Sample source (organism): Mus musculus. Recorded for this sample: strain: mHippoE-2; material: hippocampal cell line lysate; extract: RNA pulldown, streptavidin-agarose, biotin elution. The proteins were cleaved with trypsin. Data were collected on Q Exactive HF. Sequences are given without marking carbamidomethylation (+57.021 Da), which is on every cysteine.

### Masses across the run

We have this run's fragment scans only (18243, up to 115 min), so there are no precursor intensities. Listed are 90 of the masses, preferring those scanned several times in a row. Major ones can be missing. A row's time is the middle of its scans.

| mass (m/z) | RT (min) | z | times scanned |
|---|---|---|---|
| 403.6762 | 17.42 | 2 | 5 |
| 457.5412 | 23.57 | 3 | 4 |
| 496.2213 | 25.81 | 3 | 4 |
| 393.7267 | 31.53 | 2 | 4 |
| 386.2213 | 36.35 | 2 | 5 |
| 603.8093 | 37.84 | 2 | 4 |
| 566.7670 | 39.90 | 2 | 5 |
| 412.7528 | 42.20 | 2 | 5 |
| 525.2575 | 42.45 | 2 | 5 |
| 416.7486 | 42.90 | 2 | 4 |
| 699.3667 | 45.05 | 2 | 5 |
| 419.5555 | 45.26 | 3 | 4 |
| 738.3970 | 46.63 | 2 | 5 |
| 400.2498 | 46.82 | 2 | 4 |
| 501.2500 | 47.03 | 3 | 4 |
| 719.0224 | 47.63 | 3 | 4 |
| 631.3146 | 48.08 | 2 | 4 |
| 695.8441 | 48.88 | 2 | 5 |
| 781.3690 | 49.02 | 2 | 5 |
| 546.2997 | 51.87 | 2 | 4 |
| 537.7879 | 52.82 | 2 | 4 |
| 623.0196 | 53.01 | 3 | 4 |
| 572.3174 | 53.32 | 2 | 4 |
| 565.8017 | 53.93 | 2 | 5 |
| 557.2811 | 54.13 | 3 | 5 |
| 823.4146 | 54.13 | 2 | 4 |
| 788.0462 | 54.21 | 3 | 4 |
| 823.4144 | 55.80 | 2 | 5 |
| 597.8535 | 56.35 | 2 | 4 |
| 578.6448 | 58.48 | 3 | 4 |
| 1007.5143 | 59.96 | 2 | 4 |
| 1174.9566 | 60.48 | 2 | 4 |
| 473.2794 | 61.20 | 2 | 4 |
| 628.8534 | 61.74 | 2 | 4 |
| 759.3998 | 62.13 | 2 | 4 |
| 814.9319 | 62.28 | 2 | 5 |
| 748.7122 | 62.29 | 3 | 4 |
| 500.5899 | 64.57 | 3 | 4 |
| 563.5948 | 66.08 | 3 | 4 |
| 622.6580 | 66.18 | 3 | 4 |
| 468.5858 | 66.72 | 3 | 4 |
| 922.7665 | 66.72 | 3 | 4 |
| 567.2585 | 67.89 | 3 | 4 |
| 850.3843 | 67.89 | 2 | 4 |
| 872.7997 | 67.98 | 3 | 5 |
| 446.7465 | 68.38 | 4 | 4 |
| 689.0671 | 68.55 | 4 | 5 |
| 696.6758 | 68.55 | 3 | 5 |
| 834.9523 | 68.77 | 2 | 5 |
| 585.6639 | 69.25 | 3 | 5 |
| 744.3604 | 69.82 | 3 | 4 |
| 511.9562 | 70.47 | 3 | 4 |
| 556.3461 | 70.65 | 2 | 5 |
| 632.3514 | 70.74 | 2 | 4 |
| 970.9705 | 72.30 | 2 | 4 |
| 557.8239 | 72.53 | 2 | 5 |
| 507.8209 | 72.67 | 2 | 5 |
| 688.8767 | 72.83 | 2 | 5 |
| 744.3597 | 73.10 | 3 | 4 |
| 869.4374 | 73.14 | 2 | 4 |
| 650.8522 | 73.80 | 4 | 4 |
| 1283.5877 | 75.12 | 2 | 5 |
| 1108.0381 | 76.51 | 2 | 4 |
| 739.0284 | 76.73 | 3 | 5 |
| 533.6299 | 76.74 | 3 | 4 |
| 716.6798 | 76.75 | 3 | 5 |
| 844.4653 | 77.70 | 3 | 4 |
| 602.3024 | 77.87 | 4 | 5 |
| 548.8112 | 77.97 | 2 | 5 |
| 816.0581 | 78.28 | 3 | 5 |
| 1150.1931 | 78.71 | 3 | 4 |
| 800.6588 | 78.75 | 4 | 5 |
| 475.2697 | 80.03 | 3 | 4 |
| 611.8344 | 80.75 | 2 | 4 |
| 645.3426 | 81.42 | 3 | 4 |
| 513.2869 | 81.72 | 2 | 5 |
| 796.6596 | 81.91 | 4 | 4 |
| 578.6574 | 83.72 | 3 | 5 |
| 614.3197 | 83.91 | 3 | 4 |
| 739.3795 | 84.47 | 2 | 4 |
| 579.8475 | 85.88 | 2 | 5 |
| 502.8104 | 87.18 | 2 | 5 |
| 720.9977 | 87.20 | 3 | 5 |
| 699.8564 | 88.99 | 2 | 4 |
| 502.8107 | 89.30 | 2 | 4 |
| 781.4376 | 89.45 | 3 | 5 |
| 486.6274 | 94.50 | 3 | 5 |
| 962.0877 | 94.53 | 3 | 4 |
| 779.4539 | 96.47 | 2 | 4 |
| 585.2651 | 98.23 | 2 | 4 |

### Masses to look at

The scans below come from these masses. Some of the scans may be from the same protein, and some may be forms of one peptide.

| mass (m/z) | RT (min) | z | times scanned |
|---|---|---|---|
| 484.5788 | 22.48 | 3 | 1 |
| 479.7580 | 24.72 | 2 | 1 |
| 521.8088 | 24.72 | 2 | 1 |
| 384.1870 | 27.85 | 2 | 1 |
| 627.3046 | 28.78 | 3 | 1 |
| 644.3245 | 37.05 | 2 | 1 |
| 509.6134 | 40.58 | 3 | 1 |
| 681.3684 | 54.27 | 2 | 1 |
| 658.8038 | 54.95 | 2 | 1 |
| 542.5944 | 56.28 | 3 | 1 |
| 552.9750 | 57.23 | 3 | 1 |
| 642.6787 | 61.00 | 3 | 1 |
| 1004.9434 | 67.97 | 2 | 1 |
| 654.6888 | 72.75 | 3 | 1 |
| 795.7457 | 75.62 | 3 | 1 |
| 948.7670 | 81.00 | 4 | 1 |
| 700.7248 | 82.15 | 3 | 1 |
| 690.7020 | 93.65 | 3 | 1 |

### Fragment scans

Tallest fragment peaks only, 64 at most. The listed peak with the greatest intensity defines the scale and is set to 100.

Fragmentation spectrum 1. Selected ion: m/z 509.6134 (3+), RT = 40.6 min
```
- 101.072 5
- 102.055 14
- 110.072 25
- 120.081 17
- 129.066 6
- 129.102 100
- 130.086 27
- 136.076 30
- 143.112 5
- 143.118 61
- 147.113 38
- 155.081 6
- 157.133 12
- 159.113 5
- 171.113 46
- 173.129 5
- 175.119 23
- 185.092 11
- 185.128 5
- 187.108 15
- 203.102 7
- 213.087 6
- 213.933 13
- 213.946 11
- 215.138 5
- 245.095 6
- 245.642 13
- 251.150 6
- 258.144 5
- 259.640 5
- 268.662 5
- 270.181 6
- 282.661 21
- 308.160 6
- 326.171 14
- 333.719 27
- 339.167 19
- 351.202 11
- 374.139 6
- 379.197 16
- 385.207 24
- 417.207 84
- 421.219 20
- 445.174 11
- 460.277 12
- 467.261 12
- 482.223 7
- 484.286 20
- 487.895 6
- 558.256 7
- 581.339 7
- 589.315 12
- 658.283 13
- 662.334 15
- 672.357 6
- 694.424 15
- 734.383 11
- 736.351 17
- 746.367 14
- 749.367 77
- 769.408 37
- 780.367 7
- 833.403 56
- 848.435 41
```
Assignments: y1 +K (147.113); y4 +AIE (460.277); y5 +E (589.315); y6 +M[+15.9949] (736.351); y7 +P (833.403); y7++ (417.207); b5 (484.286); b6 +P (581.339); b7 +L (694.424); y1-H2O (129.102); y1-NH3 (130.086); y2-H2O (258.144); y6-CH4SO (672.357); y7-CH4SO (769.408); y7-CH4SO++ (385.207); b5-NH3 (467.261); b6-NH3++ (282.661); int. PM[+15.9949]E (374.139); int. PM[+15.9949]EA (445.174); int. PM[+15.9949]EAI (558.256); imm Q (101.072); imm E (102.055)
Best candidate: LKGQGPLPM[+15.9949]EAIEK
Match probability: 0.99
Protein: Coiled-coil and C2 domain-containing protein 1A (Cc2d1a, Q8K1A6)

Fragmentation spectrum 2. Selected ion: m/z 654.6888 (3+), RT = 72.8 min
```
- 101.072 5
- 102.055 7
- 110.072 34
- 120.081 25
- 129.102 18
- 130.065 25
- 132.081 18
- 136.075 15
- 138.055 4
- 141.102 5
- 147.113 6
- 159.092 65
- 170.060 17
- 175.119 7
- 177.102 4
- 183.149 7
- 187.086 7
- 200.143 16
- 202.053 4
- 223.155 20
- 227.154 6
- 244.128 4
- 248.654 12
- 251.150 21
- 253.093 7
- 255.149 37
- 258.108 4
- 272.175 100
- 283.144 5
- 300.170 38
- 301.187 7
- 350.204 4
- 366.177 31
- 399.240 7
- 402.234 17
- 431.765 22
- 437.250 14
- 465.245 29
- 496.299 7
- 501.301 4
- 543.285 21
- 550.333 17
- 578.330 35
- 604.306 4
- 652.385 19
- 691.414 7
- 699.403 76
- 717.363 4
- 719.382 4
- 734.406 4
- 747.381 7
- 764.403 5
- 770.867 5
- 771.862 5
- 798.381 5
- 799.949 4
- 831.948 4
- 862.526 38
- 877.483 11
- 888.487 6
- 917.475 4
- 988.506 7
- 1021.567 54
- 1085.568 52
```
Assignments: y1 +K (147.113); y3 +GP (301.187); y4 +T (402.234); y5 +V (501.301); y7 +PT (699.403); y7++ (350.204); y9 +AM[+15.9949] (917.475); y10 +A (988.506); y11 +P (1085.568); y11++ (543.285); y16++ (831.948); y17++ +L (888.487); b2 +WL (300.170); b3 +V (399.240); b6 +IDH (764.403); b7 +I (877.483); y1-H2O (129.102); y11-CH4SO (1021.567); y14-NH3++ (717.363); y16-CH4SO++ (799.949); a2 (272.175); int. DH (253.093); int. IDH (366.177); int. VIDH (465.245); imm H (110.072); imm W (159.092)
Best candidate: WLVIDHIPAAM[+15.9949]PTVTGPK
Match probability: 0.99
Protein: Coiled-coil and C2 domain-containing protein 1A (Cc2d1a, Q8K1A6)
Looks chimeric with: HLM[+15.9949]ELSALDKQEELTPLGVHLAR, 4+, precursor 654.85. Ions: y1 (175.119); b2 (251.150); y4 (496.299); y6 (652.385); b7 (798.381); y8 (862.526)

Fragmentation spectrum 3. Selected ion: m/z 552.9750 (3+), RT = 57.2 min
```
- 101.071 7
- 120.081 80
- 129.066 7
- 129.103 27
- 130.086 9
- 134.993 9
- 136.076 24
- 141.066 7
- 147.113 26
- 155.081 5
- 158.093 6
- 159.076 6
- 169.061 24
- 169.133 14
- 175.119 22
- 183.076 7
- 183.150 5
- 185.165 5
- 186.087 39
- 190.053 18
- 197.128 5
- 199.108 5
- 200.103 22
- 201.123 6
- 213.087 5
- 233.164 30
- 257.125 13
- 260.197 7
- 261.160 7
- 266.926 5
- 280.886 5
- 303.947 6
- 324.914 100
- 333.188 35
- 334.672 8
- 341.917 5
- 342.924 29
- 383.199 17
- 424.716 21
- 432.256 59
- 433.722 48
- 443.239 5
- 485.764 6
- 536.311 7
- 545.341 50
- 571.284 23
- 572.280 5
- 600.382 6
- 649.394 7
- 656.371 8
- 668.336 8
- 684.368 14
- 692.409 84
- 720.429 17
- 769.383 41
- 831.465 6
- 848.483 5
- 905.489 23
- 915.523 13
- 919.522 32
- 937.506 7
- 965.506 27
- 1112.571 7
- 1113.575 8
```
Assignments: y1 +R (175.119); y3 +TG (333.188); y4 +V (432.256); y5 +I (545.341); y6 +F (692.409); b2 +TP (199.108); b7 (769.383); b8++ +P (433.722); b9 +V (965.506); b10 +F (1112.571); y1-NH3 (158.093); b8-H2O++ (424.716); a9 (937.506); int. TG-H2O (141.066); int. TG (159.076); int. PV-CO (169.133); int. PV (197.128); int. VT (201.123); int. FI-CO (233.164); int. FI (261.160); int. PVRGEE (668.336); imm F (120.081); b10 isotope (1113.575)
Best candidate: TPVRGEEPVFIVTGR
Match probability: 0.99
Protein: RNA-binding protein MEX3D (Mex3d, Q3UE17)

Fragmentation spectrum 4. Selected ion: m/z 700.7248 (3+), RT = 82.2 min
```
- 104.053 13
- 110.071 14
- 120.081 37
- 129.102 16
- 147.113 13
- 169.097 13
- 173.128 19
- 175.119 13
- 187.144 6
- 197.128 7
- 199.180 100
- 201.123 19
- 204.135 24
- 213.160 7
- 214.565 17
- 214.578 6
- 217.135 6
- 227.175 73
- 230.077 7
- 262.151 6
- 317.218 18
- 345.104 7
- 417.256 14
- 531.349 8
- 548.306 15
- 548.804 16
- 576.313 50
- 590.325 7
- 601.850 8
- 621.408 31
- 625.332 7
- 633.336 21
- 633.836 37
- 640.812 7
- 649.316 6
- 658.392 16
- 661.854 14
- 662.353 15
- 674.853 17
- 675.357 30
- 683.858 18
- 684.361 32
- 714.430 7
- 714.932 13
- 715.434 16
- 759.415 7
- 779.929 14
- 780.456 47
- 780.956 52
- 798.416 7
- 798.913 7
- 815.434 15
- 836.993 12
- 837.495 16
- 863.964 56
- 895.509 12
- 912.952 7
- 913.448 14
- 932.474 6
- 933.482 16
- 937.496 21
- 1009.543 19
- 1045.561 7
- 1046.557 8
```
Assignments: y1 +K (147.113); y2 +G (204.135); y3 +I (317.218); y5 +TI (531.349); y15++ (815.434); y16++ +P (863.964); y16+++ (576.313); y17++ +F (937.496); y17+++ (625.332); b2 +II (227.175); y1-H2O (129.102); a2 (199.180); imm F (120.081)
Best candidate: IIFPAAEDKDQDLITIIGK
Match probability: 0.90
Protein: Vigilin (Hdlbp, Q8VDJ3)

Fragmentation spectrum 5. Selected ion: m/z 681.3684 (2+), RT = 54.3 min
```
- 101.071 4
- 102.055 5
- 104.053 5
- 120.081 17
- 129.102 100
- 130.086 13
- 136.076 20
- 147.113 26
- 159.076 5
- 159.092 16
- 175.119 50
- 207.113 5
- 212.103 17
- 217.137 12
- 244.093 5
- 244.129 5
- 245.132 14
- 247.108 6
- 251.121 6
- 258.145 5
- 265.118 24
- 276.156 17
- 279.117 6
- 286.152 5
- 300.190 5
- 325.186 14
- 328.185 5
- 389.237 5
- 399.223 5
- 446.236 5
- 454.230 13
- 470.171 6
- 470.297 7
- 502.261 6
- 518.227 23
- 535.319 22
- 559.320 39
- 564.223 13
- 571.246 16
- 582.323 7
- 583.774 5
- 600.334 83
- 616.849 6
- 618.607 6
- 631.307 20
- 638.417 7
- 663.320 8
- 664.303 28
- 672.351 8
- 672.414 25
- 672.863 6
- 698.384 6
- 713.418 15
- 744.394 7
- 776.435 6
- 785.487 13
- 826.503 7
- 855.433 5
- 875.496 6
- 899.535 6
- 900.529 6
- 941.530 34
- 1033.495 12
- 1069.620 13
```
Assignments: y1 +K (147.113); y2 +E (276.156); y3 +I (389.237); y5 +PN (600.334); y6 +I (713.418); y7 +I (826.503); y8 +D (941.530); y9 +K (1069.620); y9++ (535.319); y10++ +Y (616.849); y1-H2O (129.102); y1-NH3 (130.086); y2-H2O (258.145); y5-H2O (582.323); b4-H2O (518.227); b5-H2O (631.307); b6-H2O (744.394); a1 (102.055); a2 (265.118); int. IPN (325.186); int. PNIE (454.230); int. KDII (470.297); imm Y (136.076)
Best candidate: EYKDIIPNIEK
Match probability: 0.99
Protein: Small ribosomal subunit protein uS15m (Mrps15, Q9DC71)

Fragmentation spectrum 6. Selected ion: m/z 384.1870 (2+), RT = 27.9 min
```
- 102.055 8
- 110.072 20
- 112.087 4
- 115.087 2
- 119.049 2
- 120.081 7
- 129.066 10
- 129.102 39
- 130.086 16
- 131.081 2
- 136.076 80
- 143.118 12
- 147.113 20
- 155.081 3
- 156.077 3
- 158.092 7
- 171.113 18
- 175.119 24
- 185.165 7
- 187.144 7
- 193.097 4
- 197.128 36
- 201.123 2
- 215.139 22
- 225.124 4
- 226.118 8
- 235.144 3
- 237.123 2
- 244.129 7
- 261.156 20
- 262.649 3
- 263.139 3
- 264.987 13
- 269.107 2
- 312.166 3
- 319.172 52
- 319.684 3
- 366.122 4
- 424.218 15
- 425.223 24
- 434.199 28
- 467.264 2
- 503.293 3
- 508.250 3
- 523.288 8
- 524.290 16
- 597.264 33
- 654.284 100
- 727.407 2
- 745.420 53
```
Assignments: y1 +R (175.119); y3 +GS (319.172); y4 +D (434.199); y5 +Y (597.264); y6 +G (654.284); b2 +LG (171.113); y1-NH3 (158.092); a2 (143.118); imm R-NH3 (112.087); imm Y (136.076)
Best candidate: LGYDGSR
Match probability: 0.99
Protein: Coiled-coil and C2 domain-containing protein 1A (Cc2d1a, Q8K1A6)

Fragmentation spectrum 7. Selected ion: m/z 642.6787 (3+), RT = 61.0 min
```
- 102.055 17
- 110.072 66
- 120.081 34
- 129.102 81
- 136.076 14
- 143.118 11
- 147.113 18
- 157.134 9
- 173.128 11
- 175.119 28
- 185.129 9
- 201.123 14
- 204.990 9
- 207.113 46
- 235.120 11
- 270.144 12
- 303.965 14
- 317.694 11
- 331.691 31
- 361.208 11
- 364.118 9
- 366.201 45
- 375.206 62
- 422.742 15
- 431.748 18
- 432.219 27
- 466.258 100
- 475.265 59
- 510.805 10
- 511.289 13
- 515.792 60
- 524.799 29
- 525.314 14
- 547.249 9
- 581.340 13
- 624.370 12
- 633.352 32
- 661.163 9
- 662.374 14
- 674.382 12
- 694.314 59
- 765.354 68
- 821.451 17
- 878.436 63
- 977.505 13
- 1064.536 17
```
Assignments: y1 +R (175.119); y3 +QE (432.219); y4 +D (547.249); y5 +F (694.314); y6 +A (765.354); y7 +L (878.436); y8 +V (977.505); y9 +S (1064.536); b5 (525.314); b6 +H (662.374); b6++ (331.691); b7++ +S (375.206); b8++ +L (431.748); b9++ +S (475.265); b10++ +V (524.799); b11++ +L (581.340); b7-H2O++ (366.201); b8-H2O++ (422.742); b9-H2O++ (466.258); b10-H2O++ (515.792); int. LA-CO (157.134); int. SL-CO (173.128); int. LA (185.129); int. SL (201.123); imm E (102.055); imm H (110.072); imm F (120.081)
Best candidate: SARPLHSLSVLAFDQER
Match probability: 0.99
Protein: Coiled-coil and C2 domain-containing protein 1A (Cc2d1a, Q8K1A6)

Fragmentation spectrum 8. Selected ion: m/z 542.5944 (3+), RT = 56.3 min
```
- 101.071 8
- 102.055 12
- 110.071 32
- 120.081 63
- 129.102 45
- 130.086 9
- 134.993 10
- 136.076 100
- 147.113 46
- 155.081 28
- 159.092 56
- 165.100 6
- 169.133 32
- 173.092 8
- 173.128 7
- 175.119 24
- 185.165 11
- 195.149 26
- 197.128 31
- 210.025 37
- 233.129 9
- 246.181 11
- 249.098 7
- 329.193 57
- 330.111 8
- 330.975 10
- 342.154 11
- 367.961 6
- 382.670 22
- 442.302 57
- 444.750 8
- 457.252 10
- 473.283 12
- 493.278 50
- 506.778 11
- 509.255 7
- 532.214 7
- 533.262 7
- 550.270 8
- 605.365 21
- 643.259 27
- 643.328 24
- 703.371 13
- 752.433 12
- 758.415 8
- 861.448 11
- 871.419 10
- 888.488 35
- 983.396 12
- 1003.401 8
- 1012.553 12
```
Assignments: y1 +K (147.113); y2 +V (246.181); y3++ +V (173.128); y4 +P (442.302); y5 +Y (605.365); y6 +F (752.433); y8 +PY (1012.553); y8++ (506.778); y1-H2O (129.102); y1-NH3 (130.086); b3-H2O (330.111); b8-H2O (1003.401); a1 (102.055); a2 (173.092); imm H (110.071); imm F (120.081); imm Y (136.076)
Best candidate: EAM[+15.9949]EHPYFYPVVK
Match probability: 0.99
Protein: Casein kinase II subunit alpha' (Csnk2a2, O54833)
Looks chimeric with: FGHWDPGGEWQPGR, 3+, precursor 542.58. Ions: y1 (175.119); y3 (329.193); b3 (342.154); y4 (457.252); b5 (643.259); y5 (643.328); b9 (983.396)

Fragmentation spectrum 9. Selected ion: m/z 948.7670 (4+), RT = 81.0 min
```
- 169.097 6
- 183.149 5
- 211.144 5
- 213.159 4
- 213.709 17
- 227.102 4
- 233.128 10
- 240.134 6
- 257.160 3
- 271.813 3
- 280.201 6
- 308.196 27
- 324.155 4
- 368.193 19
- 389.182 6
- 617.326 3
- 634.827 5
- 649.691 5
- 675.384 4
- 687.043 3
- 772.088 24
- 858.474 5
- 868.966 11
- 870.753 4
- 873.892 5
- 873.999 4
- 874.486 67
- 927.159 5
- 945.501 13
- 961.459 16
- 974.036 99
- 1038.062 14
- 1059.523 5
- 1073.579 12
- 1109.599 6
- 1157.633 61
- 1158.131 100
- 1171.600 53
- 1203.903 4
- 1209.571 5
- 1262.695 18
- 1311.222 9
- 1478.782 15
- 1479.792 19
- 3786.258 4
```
Assignments: y16++ (868.966); y18++ +PL (974.036); y18+++ (649.691); y19++ +Q (1038.062); y20++ +A (1073.579); y22++ +PA (1157.633); y22+++ (772.088); y24++ +PL (1262.695); y25++ +P (1311.222); y25+++ (874.486); b2 +LP (211.144); b3 +P (308.196); b6 +PPD (617.326); b8 +QL (858.474); b9 +S (945.501); b11 +PE (1171.600); b14 +PPL (1478.782); a2 (183.149); a3 (280.201); int. PA (169.097); int. PE (227.102); int. PAA (240.134); int. PEP (324.155); int. PAAQ (368.193); y22++ isotope (1158.131); b14 isotope (1479.792)
Best candidate: LPPPPDQLSPEPPLPAAQPLTSASTLTRPEVPQPPR
Match probability: 0.90
Protein: Coiled-coil and C2 domain-containing protein 1A (Cc2d1a, Q8K1A6)

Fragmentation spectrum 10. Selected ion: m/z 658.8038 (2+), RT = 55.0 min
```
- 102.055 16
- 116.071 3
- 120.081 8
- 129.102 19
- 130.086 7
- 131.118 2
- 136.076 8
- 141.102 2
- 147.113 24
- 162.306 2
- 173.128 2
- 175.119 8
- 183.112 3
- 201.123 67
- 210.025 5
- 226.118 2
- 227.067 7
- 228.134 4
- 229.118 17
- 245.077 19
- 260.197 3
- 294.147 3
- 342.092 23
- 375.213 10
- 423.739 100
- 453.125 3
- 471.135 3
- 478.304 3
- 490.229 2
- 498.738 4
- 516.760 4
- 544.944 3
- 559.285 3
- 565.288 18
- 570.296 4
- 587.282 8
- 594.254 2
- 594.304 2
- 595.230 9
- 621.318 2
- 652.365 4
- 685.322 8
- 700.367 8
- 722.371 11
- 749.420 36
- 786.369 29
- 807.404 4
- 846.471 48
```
Assignments: y1 +K (147.113); y2 +I (260.197); y4 +AF (478.304); y6 +SS (652.365); y7 +P (749.420); y7++ (375.213); y8 +P (846.471); y8++ (423.739); b2 +[-17.0265]-QD (227.067); b3 +D (342.092); b4 +E (471.135); y1-H2O (129.102); y1-NH3 (130.086); b4-H2O (453.125); int. DE (245.077); int. PSSAF (490.229); int. PPSSAF (587.282); imm E (102.055); imm F (120.081)
Best candidate: [-17.0265]-QDDEPPSSAFIK
Match probability: 0.99
Protein: Small ribosomal subunit protein uS15m (Mrps15, Q9DC71)

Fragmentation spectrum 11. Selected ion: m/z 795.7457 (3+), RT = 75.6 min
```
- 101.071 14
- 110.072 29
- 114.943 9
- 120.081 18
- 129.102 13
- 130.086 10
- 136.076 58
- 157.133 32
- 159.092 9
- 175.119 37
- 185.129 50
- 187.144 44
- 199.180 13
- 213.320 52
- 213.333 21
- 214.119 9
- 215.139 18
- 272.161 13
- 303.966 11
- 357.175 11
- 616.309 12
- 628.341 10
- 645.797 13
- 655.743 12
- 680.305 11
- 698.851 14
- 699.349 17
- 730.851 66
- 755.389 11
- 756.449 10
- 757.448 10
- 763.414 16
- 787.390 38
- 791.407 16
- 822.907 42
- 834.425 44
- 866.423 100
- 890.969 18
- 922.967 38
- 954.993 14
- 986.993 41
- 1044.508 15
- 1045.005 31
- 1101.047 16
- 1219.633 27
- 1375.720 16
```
Assignments: y1 +R (175.119); y6 (680.305); y13++ (645.797); y15++ +GL (730.851); y16++ +L (787.390); y17++ +A (822.907); y18++ +S (866.423); y19++ +L (922.967); y20++ +Q (986.993); y21++ +D (1044.508); y22++ +L (1101.047); b2 +LA (185.129); y6-CH4SO (616.309); y15-CH4SO++ (698.851); y16-CH4SO++ (755.389); y18-CH4SO++ (834.425); y19-CH4SO++ (890.969); y20-CH4SO++ (954.993); a2 (157.133); int. LSA (272.161); int. LDQ (357.175); imm Q (101.071); y15-CH4SO++ isotope (699.349); y21++ isotope (1045.005)
Best candidate: LALDQLSALGLGGARPGDEGM[+15.9949]ATR
Match probability: 0.90
Protein: RNA-binding protein MEX3D (Mex3d, Q3UE17)

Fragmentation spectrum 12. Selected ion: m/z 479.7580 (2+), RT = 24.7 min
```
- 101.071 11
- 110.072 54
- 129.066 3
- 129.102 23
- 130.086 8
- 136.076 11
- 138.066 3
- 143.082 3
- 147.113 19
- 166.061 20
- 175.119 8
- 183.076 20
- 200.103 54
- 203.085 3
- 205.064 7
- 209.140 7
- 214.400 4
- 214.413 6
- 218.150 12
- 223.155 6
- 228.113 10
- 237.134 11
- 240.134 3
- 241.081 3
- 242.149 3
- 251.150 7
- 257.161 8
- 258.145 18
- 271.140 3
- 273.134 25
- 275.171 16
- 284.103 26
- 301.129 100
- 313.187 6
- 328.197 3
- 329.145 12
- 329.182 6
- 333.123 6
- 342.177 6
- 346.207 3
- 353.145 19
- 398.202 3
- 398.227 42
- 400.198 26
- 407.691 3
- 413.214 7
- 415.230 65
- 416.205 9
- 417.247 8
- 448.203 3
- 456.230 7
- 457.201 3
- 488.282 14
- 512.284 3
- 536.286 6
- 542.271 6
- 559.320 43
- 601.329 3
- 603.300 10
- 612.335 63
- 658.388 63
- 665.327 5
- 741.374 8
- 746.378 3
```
Assignments: y1 +K (147.113); y2 +A (218.150); y3 +Q (346.207); y4 +A (417.247); y5 +A (488.282); y6 +A (559.320); y7 +V (658.388); y8++ +H (398.227); b2 +YH (301.129); b3 +V (400.198); b5 +AA (542.271); b7 +AQ (741.374); y1-H2O (129.102); y1-NH3 (130.086); y3-H2O (328.197); y3-NH3 (329.182); a2 (273.134); int. AA (143.082); int. AQ (200.103); int. HV-CO (209.140); int. HV (237.134); int. VAA (242.149); int. AAQ (271.140); int. VAAA (313.187); int. AAAQ (342.177); imm Q (101.071); imm H (110.072); imm Y (136.076)
Best candidate: YHVAAAQAK
Match probability: 0.99
Protein: Coiled-coil and C2 domain-containing protein 1A (Cc2d1a, Q8K1A6)

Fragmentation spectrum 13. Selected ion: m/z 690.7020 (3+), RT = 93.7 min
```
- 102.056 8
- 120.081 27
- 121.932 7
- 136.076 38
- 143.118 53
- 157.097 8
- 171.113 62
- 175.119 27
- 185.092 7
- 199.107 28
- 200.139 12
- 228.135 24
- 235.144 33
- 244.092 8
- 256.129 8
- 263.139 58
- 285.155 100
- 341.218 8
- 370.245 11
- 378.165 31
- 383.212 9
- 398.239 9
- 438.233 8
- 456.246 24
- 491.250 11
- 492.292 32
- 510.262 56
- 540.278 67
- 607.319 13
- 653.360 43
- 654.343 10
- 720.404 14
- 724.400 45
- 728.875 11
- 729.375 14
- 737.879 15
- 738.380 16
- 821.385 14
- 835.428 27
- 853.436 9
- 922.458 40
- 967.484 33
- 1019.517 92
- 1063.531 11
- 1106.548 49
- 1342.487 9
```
Assignments: y1 +R (175.119); y4 +AFV (492.292); y5 +D (607.319); y6 +L (720.404); y7 +D (835.428); y8 +S (922.458); y9 +P (1019.517); y9++ (510.262); y10 +S (1106.548); y14++ (737.879); b2 +GI (171.113); b3 +N (285.155); b4 +L (398.239); y14-H2O++ (728.875); a2 (143.118); a4 (370.245); int. SP-CO (157.097); int. SP (185.092); int. PT (199.107); int. IN-CO (200.139); int. IN (228.135); int. PTG (256.129); int. INL (341.218); int. PTGLS (456.246); imm F (120.081); y14-H2O++ isotope (729.375); y14++ isotope (738.380)
Best candidate: GINLPTPTGLSPSDLDAFVR
Match probability: 0.99
Protein: Coiled-coil and C2 domain-containing protein 1A (Cc2d1a, Q8K1A6)
Looks chimeric with: YVDLIEEQLNEALTTYR, 3+, precursor 690.69. Ions: b2 (263.139); b3 (378.165); b4 (491.250); y4 (540.278); y5 (653.360); y6 (724.400); y7 (853.436); y8 (967.484)

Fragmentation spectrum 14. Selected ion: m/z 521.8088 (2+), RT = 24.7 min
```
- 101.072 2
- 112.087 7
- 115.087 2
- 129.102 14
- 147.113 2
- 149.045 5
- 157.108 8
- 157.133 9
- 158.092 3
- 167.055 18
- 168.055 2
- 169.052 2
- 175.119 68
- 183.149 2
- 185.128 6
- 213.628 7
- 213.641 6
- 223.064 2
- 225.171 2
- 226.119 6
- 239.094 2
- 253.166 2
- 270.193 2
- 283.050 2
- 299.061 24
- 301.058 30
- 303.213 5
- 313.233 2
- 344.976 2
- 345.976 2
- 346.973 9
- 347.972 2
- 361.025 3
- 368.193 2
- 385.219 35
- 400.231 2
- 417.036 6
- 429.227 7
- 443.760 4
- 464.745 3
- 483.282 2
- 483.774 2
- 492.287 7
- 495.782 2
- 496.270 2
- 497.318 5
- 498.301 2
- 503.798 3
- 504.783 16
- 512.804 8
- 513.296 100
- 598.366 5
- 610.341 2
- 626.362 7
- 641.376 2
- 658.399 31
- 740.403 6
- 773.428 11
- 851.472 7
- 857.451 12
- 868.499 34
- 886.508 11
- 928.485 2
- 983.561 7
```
Assignments: y1 +R (175.119); y2 +K (303.213); y5 +IQN (658.399); y6 +D (773.428); y7 +L (886.508); y7++ (443.760); b2 +RL (270.193); b3 +D (385.219); b4 +I (498.301); b5 +Q (626.362); b6 +N (740.403); b7 +K (868.499); y1-H2O (157.108); y1-NH3 (158.092); y3-NH3 (400.231); y5-NH3 (641.376); b2-NH3 (253.166); b3-NH3 (368.193); b7-NH3 (851.472); a5 (598.366); parent-H2O++ (512.804); parent-NH3++ (513.296); imm Q (101.072); imm R-NH3 (112.087)
Best candidate: RLDIQNKR
Match probability: 0.99
Protein: Transcriptional regulator protein Pur-beta (Purb, O35295)

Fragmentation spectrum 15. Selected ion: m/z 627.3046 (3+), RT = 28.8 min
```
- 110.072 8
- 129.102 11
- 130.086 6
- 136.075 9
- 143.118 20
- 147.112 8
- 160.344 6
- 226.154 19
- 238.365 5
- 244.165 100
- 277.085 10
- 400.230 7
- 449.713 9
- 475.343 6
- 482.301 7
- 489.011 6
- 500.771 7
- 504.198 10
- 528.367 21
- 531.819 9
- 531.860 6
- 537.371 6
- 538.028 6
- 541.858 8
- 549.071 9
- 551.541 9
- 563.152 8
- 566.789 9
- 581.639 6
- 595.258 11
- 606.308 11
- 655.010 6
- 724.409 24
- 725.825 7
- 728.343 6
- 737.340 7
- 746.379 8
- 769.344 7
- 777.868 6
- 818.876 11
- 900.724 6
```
Assignments: y1 +K (147.112); y2 +P (244.165); b2 +M[+15.9949]E (277.085); b12++ (725.825); b13++ +S (769.344); b14++ +V (818.876); y1-H2O (129.102); y1-NH3 (130.086); y2-H2O (226.154); imm H (110.072)
Best candidate: M[+15.9949]ELHGKPM[+15.9949]EVEHSVPK
Match probability: 0.90
Protein: Insulin-like growth factor 2 mRNA-binding protein 3 (Igf2bp3, Q9CPN8)

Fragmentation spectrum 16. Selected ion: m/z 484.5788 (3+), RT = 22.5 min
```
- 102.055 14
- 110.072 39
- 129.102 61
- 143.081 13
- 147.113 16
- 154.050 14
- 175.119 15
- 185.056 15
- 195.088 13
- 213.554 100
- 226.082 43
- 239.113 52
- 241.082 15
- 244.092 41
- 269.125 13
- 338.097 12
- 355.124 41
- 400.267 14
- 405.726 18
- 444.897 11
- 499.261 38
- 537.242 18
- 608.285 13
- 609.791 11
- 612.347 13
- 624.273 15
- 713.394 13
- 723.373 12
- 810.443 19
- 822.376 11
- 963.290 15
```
Assignments: y1 +K (147.113); y4 +SHQ (499.261); y5 +I (612.347); y6 +T (713.394); y7 +P (810.443); y7++ (405.726); b2 +TH (239.113); y1-H2O (129.102); b6-H2O (537.242); b6-H2O++ (269.125); b7-H2O (624.273); b9-H2O (822.376); imm H (110.072)
Best candidate: THSAGTSPTISHQK
Match probability: 0.90
Protein: Insulin receptor substrate 1 (Irs1, P35569)

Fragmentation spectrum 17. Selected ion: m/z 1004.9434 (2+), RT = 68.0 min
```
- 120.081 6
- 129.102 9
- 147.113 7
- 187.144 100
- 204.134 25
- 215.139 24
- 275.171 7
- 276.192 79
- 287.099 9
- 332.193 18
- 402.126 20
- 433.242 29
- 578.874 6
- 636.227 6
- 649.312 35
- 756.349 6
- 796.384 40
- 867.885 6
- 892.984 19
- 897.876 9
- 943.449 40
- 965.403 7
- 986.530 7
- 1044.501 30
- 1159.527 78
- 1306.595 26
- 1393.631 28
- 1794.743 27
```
Assignments: y1 +K (147.113); y15 (1794.743); y15++ (897.876); b2 +LT (215.139); y1-H2O (129.102); a2 (187.144)
Best candidate: LTTVEM[+15.9949]M[+15.9949]ASHMYASYNK
Match probability: 0.15
Not ruled out: LTTVEMM[+15.9949]ASHM[+15.9949]YASYNK 0.10; LTTVEM[+15.9949]MASHM[+15.9949]YASYNK 0.10
Localization is not certain.
Protein: Autophagy-related protein 2 homolog B (Atg2b, Q80XK6), if the peptide is right

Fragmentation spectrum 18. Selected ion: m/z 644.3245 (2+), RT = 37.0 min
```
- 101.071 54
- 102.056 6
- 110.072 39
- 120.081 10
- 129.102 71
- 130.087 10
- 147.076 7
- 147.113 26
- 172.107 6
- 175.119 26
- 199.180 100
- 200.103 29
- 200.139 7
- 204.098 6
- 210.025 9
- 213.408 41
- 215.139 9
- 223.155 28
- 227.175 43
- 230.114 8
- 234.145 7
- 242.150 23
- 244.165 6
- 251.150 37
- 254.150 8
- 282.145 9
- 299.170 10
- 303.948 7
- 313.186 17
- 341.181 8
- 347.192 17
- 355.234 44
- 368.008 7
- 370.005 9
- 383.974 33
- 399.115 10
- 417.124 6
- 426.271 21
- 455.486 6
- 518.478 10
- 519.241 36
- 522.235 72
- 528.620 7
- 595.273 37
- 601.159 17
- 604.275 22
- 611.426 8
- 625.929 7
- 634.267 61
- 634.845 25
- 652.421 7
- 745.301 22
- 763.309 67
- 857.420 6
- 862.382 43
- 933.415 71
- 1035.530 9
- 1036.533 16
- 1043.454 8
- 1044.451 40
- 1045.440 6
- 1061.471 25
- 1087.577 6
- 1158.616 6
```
Assignments: nothing assigned
Best candidate: unassigned

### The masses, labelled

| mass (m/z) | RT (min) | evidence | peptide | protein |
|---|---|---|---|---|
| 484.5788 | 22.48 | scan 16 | THSAGTSPTISHQK | Irs1 |
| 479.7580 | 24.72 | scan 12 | YHVAAAQAK | Cc2d1a |
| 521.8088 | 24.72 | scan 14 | RLDIQNKR | Purb |
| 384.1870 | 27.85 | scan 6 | LGYDGSR | Cc2d1a |
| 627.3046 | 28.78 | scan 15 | M[+15.9949]ELHGKPM[+15.9949]EVEHSVPK | Igf2bp3 |
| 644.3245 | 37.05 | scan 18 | unassigned | - |
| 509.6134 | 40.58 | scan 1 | LKGQGPLPM[+15.9949]EAIEK | Cc2d1a |
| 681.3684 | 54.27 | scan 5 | EYKDIIPNIEK | Mrps15 |
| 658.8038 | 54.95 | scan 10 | [-17.0265]-QDDEPPSSAFIK | Mrps15 |
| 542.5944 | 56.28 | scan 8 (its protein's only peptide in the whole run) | EAM[+15.9949]EHPYFYPVVK | Csnk2a2 (rests on one peptide) |
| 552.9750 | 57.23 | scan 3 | TPVRGEEPVFIVTGR | Mex3d |
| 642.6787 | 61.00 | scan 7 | SARPLHSLSVLAFDQER | Cc2d1a |
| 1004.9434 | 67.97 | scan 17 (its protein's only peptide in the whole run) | LTTVEM[+15.9949]M[+15.9949]ASHMYASYNK (only a guess) | Atg2b, if the peptide is right (rests on one peptide) |
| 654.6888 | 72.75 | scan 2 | WLVIDHIPAAM[+15.9949]PTVTGPK | Cc2d1a |
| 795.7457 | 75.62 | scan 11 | LALDQLSALGLGGARPGDEGM[+15.9949]ATR | Mex3d |
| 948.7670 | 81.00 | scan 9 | LPPPPDQLSPEPPLPAAQPLTSASTLTRPEVPQPPR | Cc2d1a |
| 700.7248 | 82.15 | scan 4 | IIFPAAEDKDQDLITIIGK | Hdlbp |
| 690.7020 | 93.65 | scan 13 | GINLPTPTGLSPSDLDAFVR | Cc2d1a |

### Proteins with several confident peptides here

- Scans 1, 2, 6, 7, 9, 12 and 13: 7 peptides of Coiled-coil and C2 domain-containing protein 1A (Cc2d1a, Q8K1A6). These scans cover residues 62-75, 304-339, 352-360, 657-676, 799-816, 833-849 and 915-921 of its 943 residues.
- Scans 3 and 11: 2 peptides of RNA-binding protein MEX3D (Mex3d, Q3UE17). These scans cover residues 52-75 and 196-210 of its 643 residues.
- Scans 5 and 10: 2 peptides of Small ribosomal subunit protein uS15m (Mrps15, Q9DC71). These scans cover residues 63-85 of its 258 residues.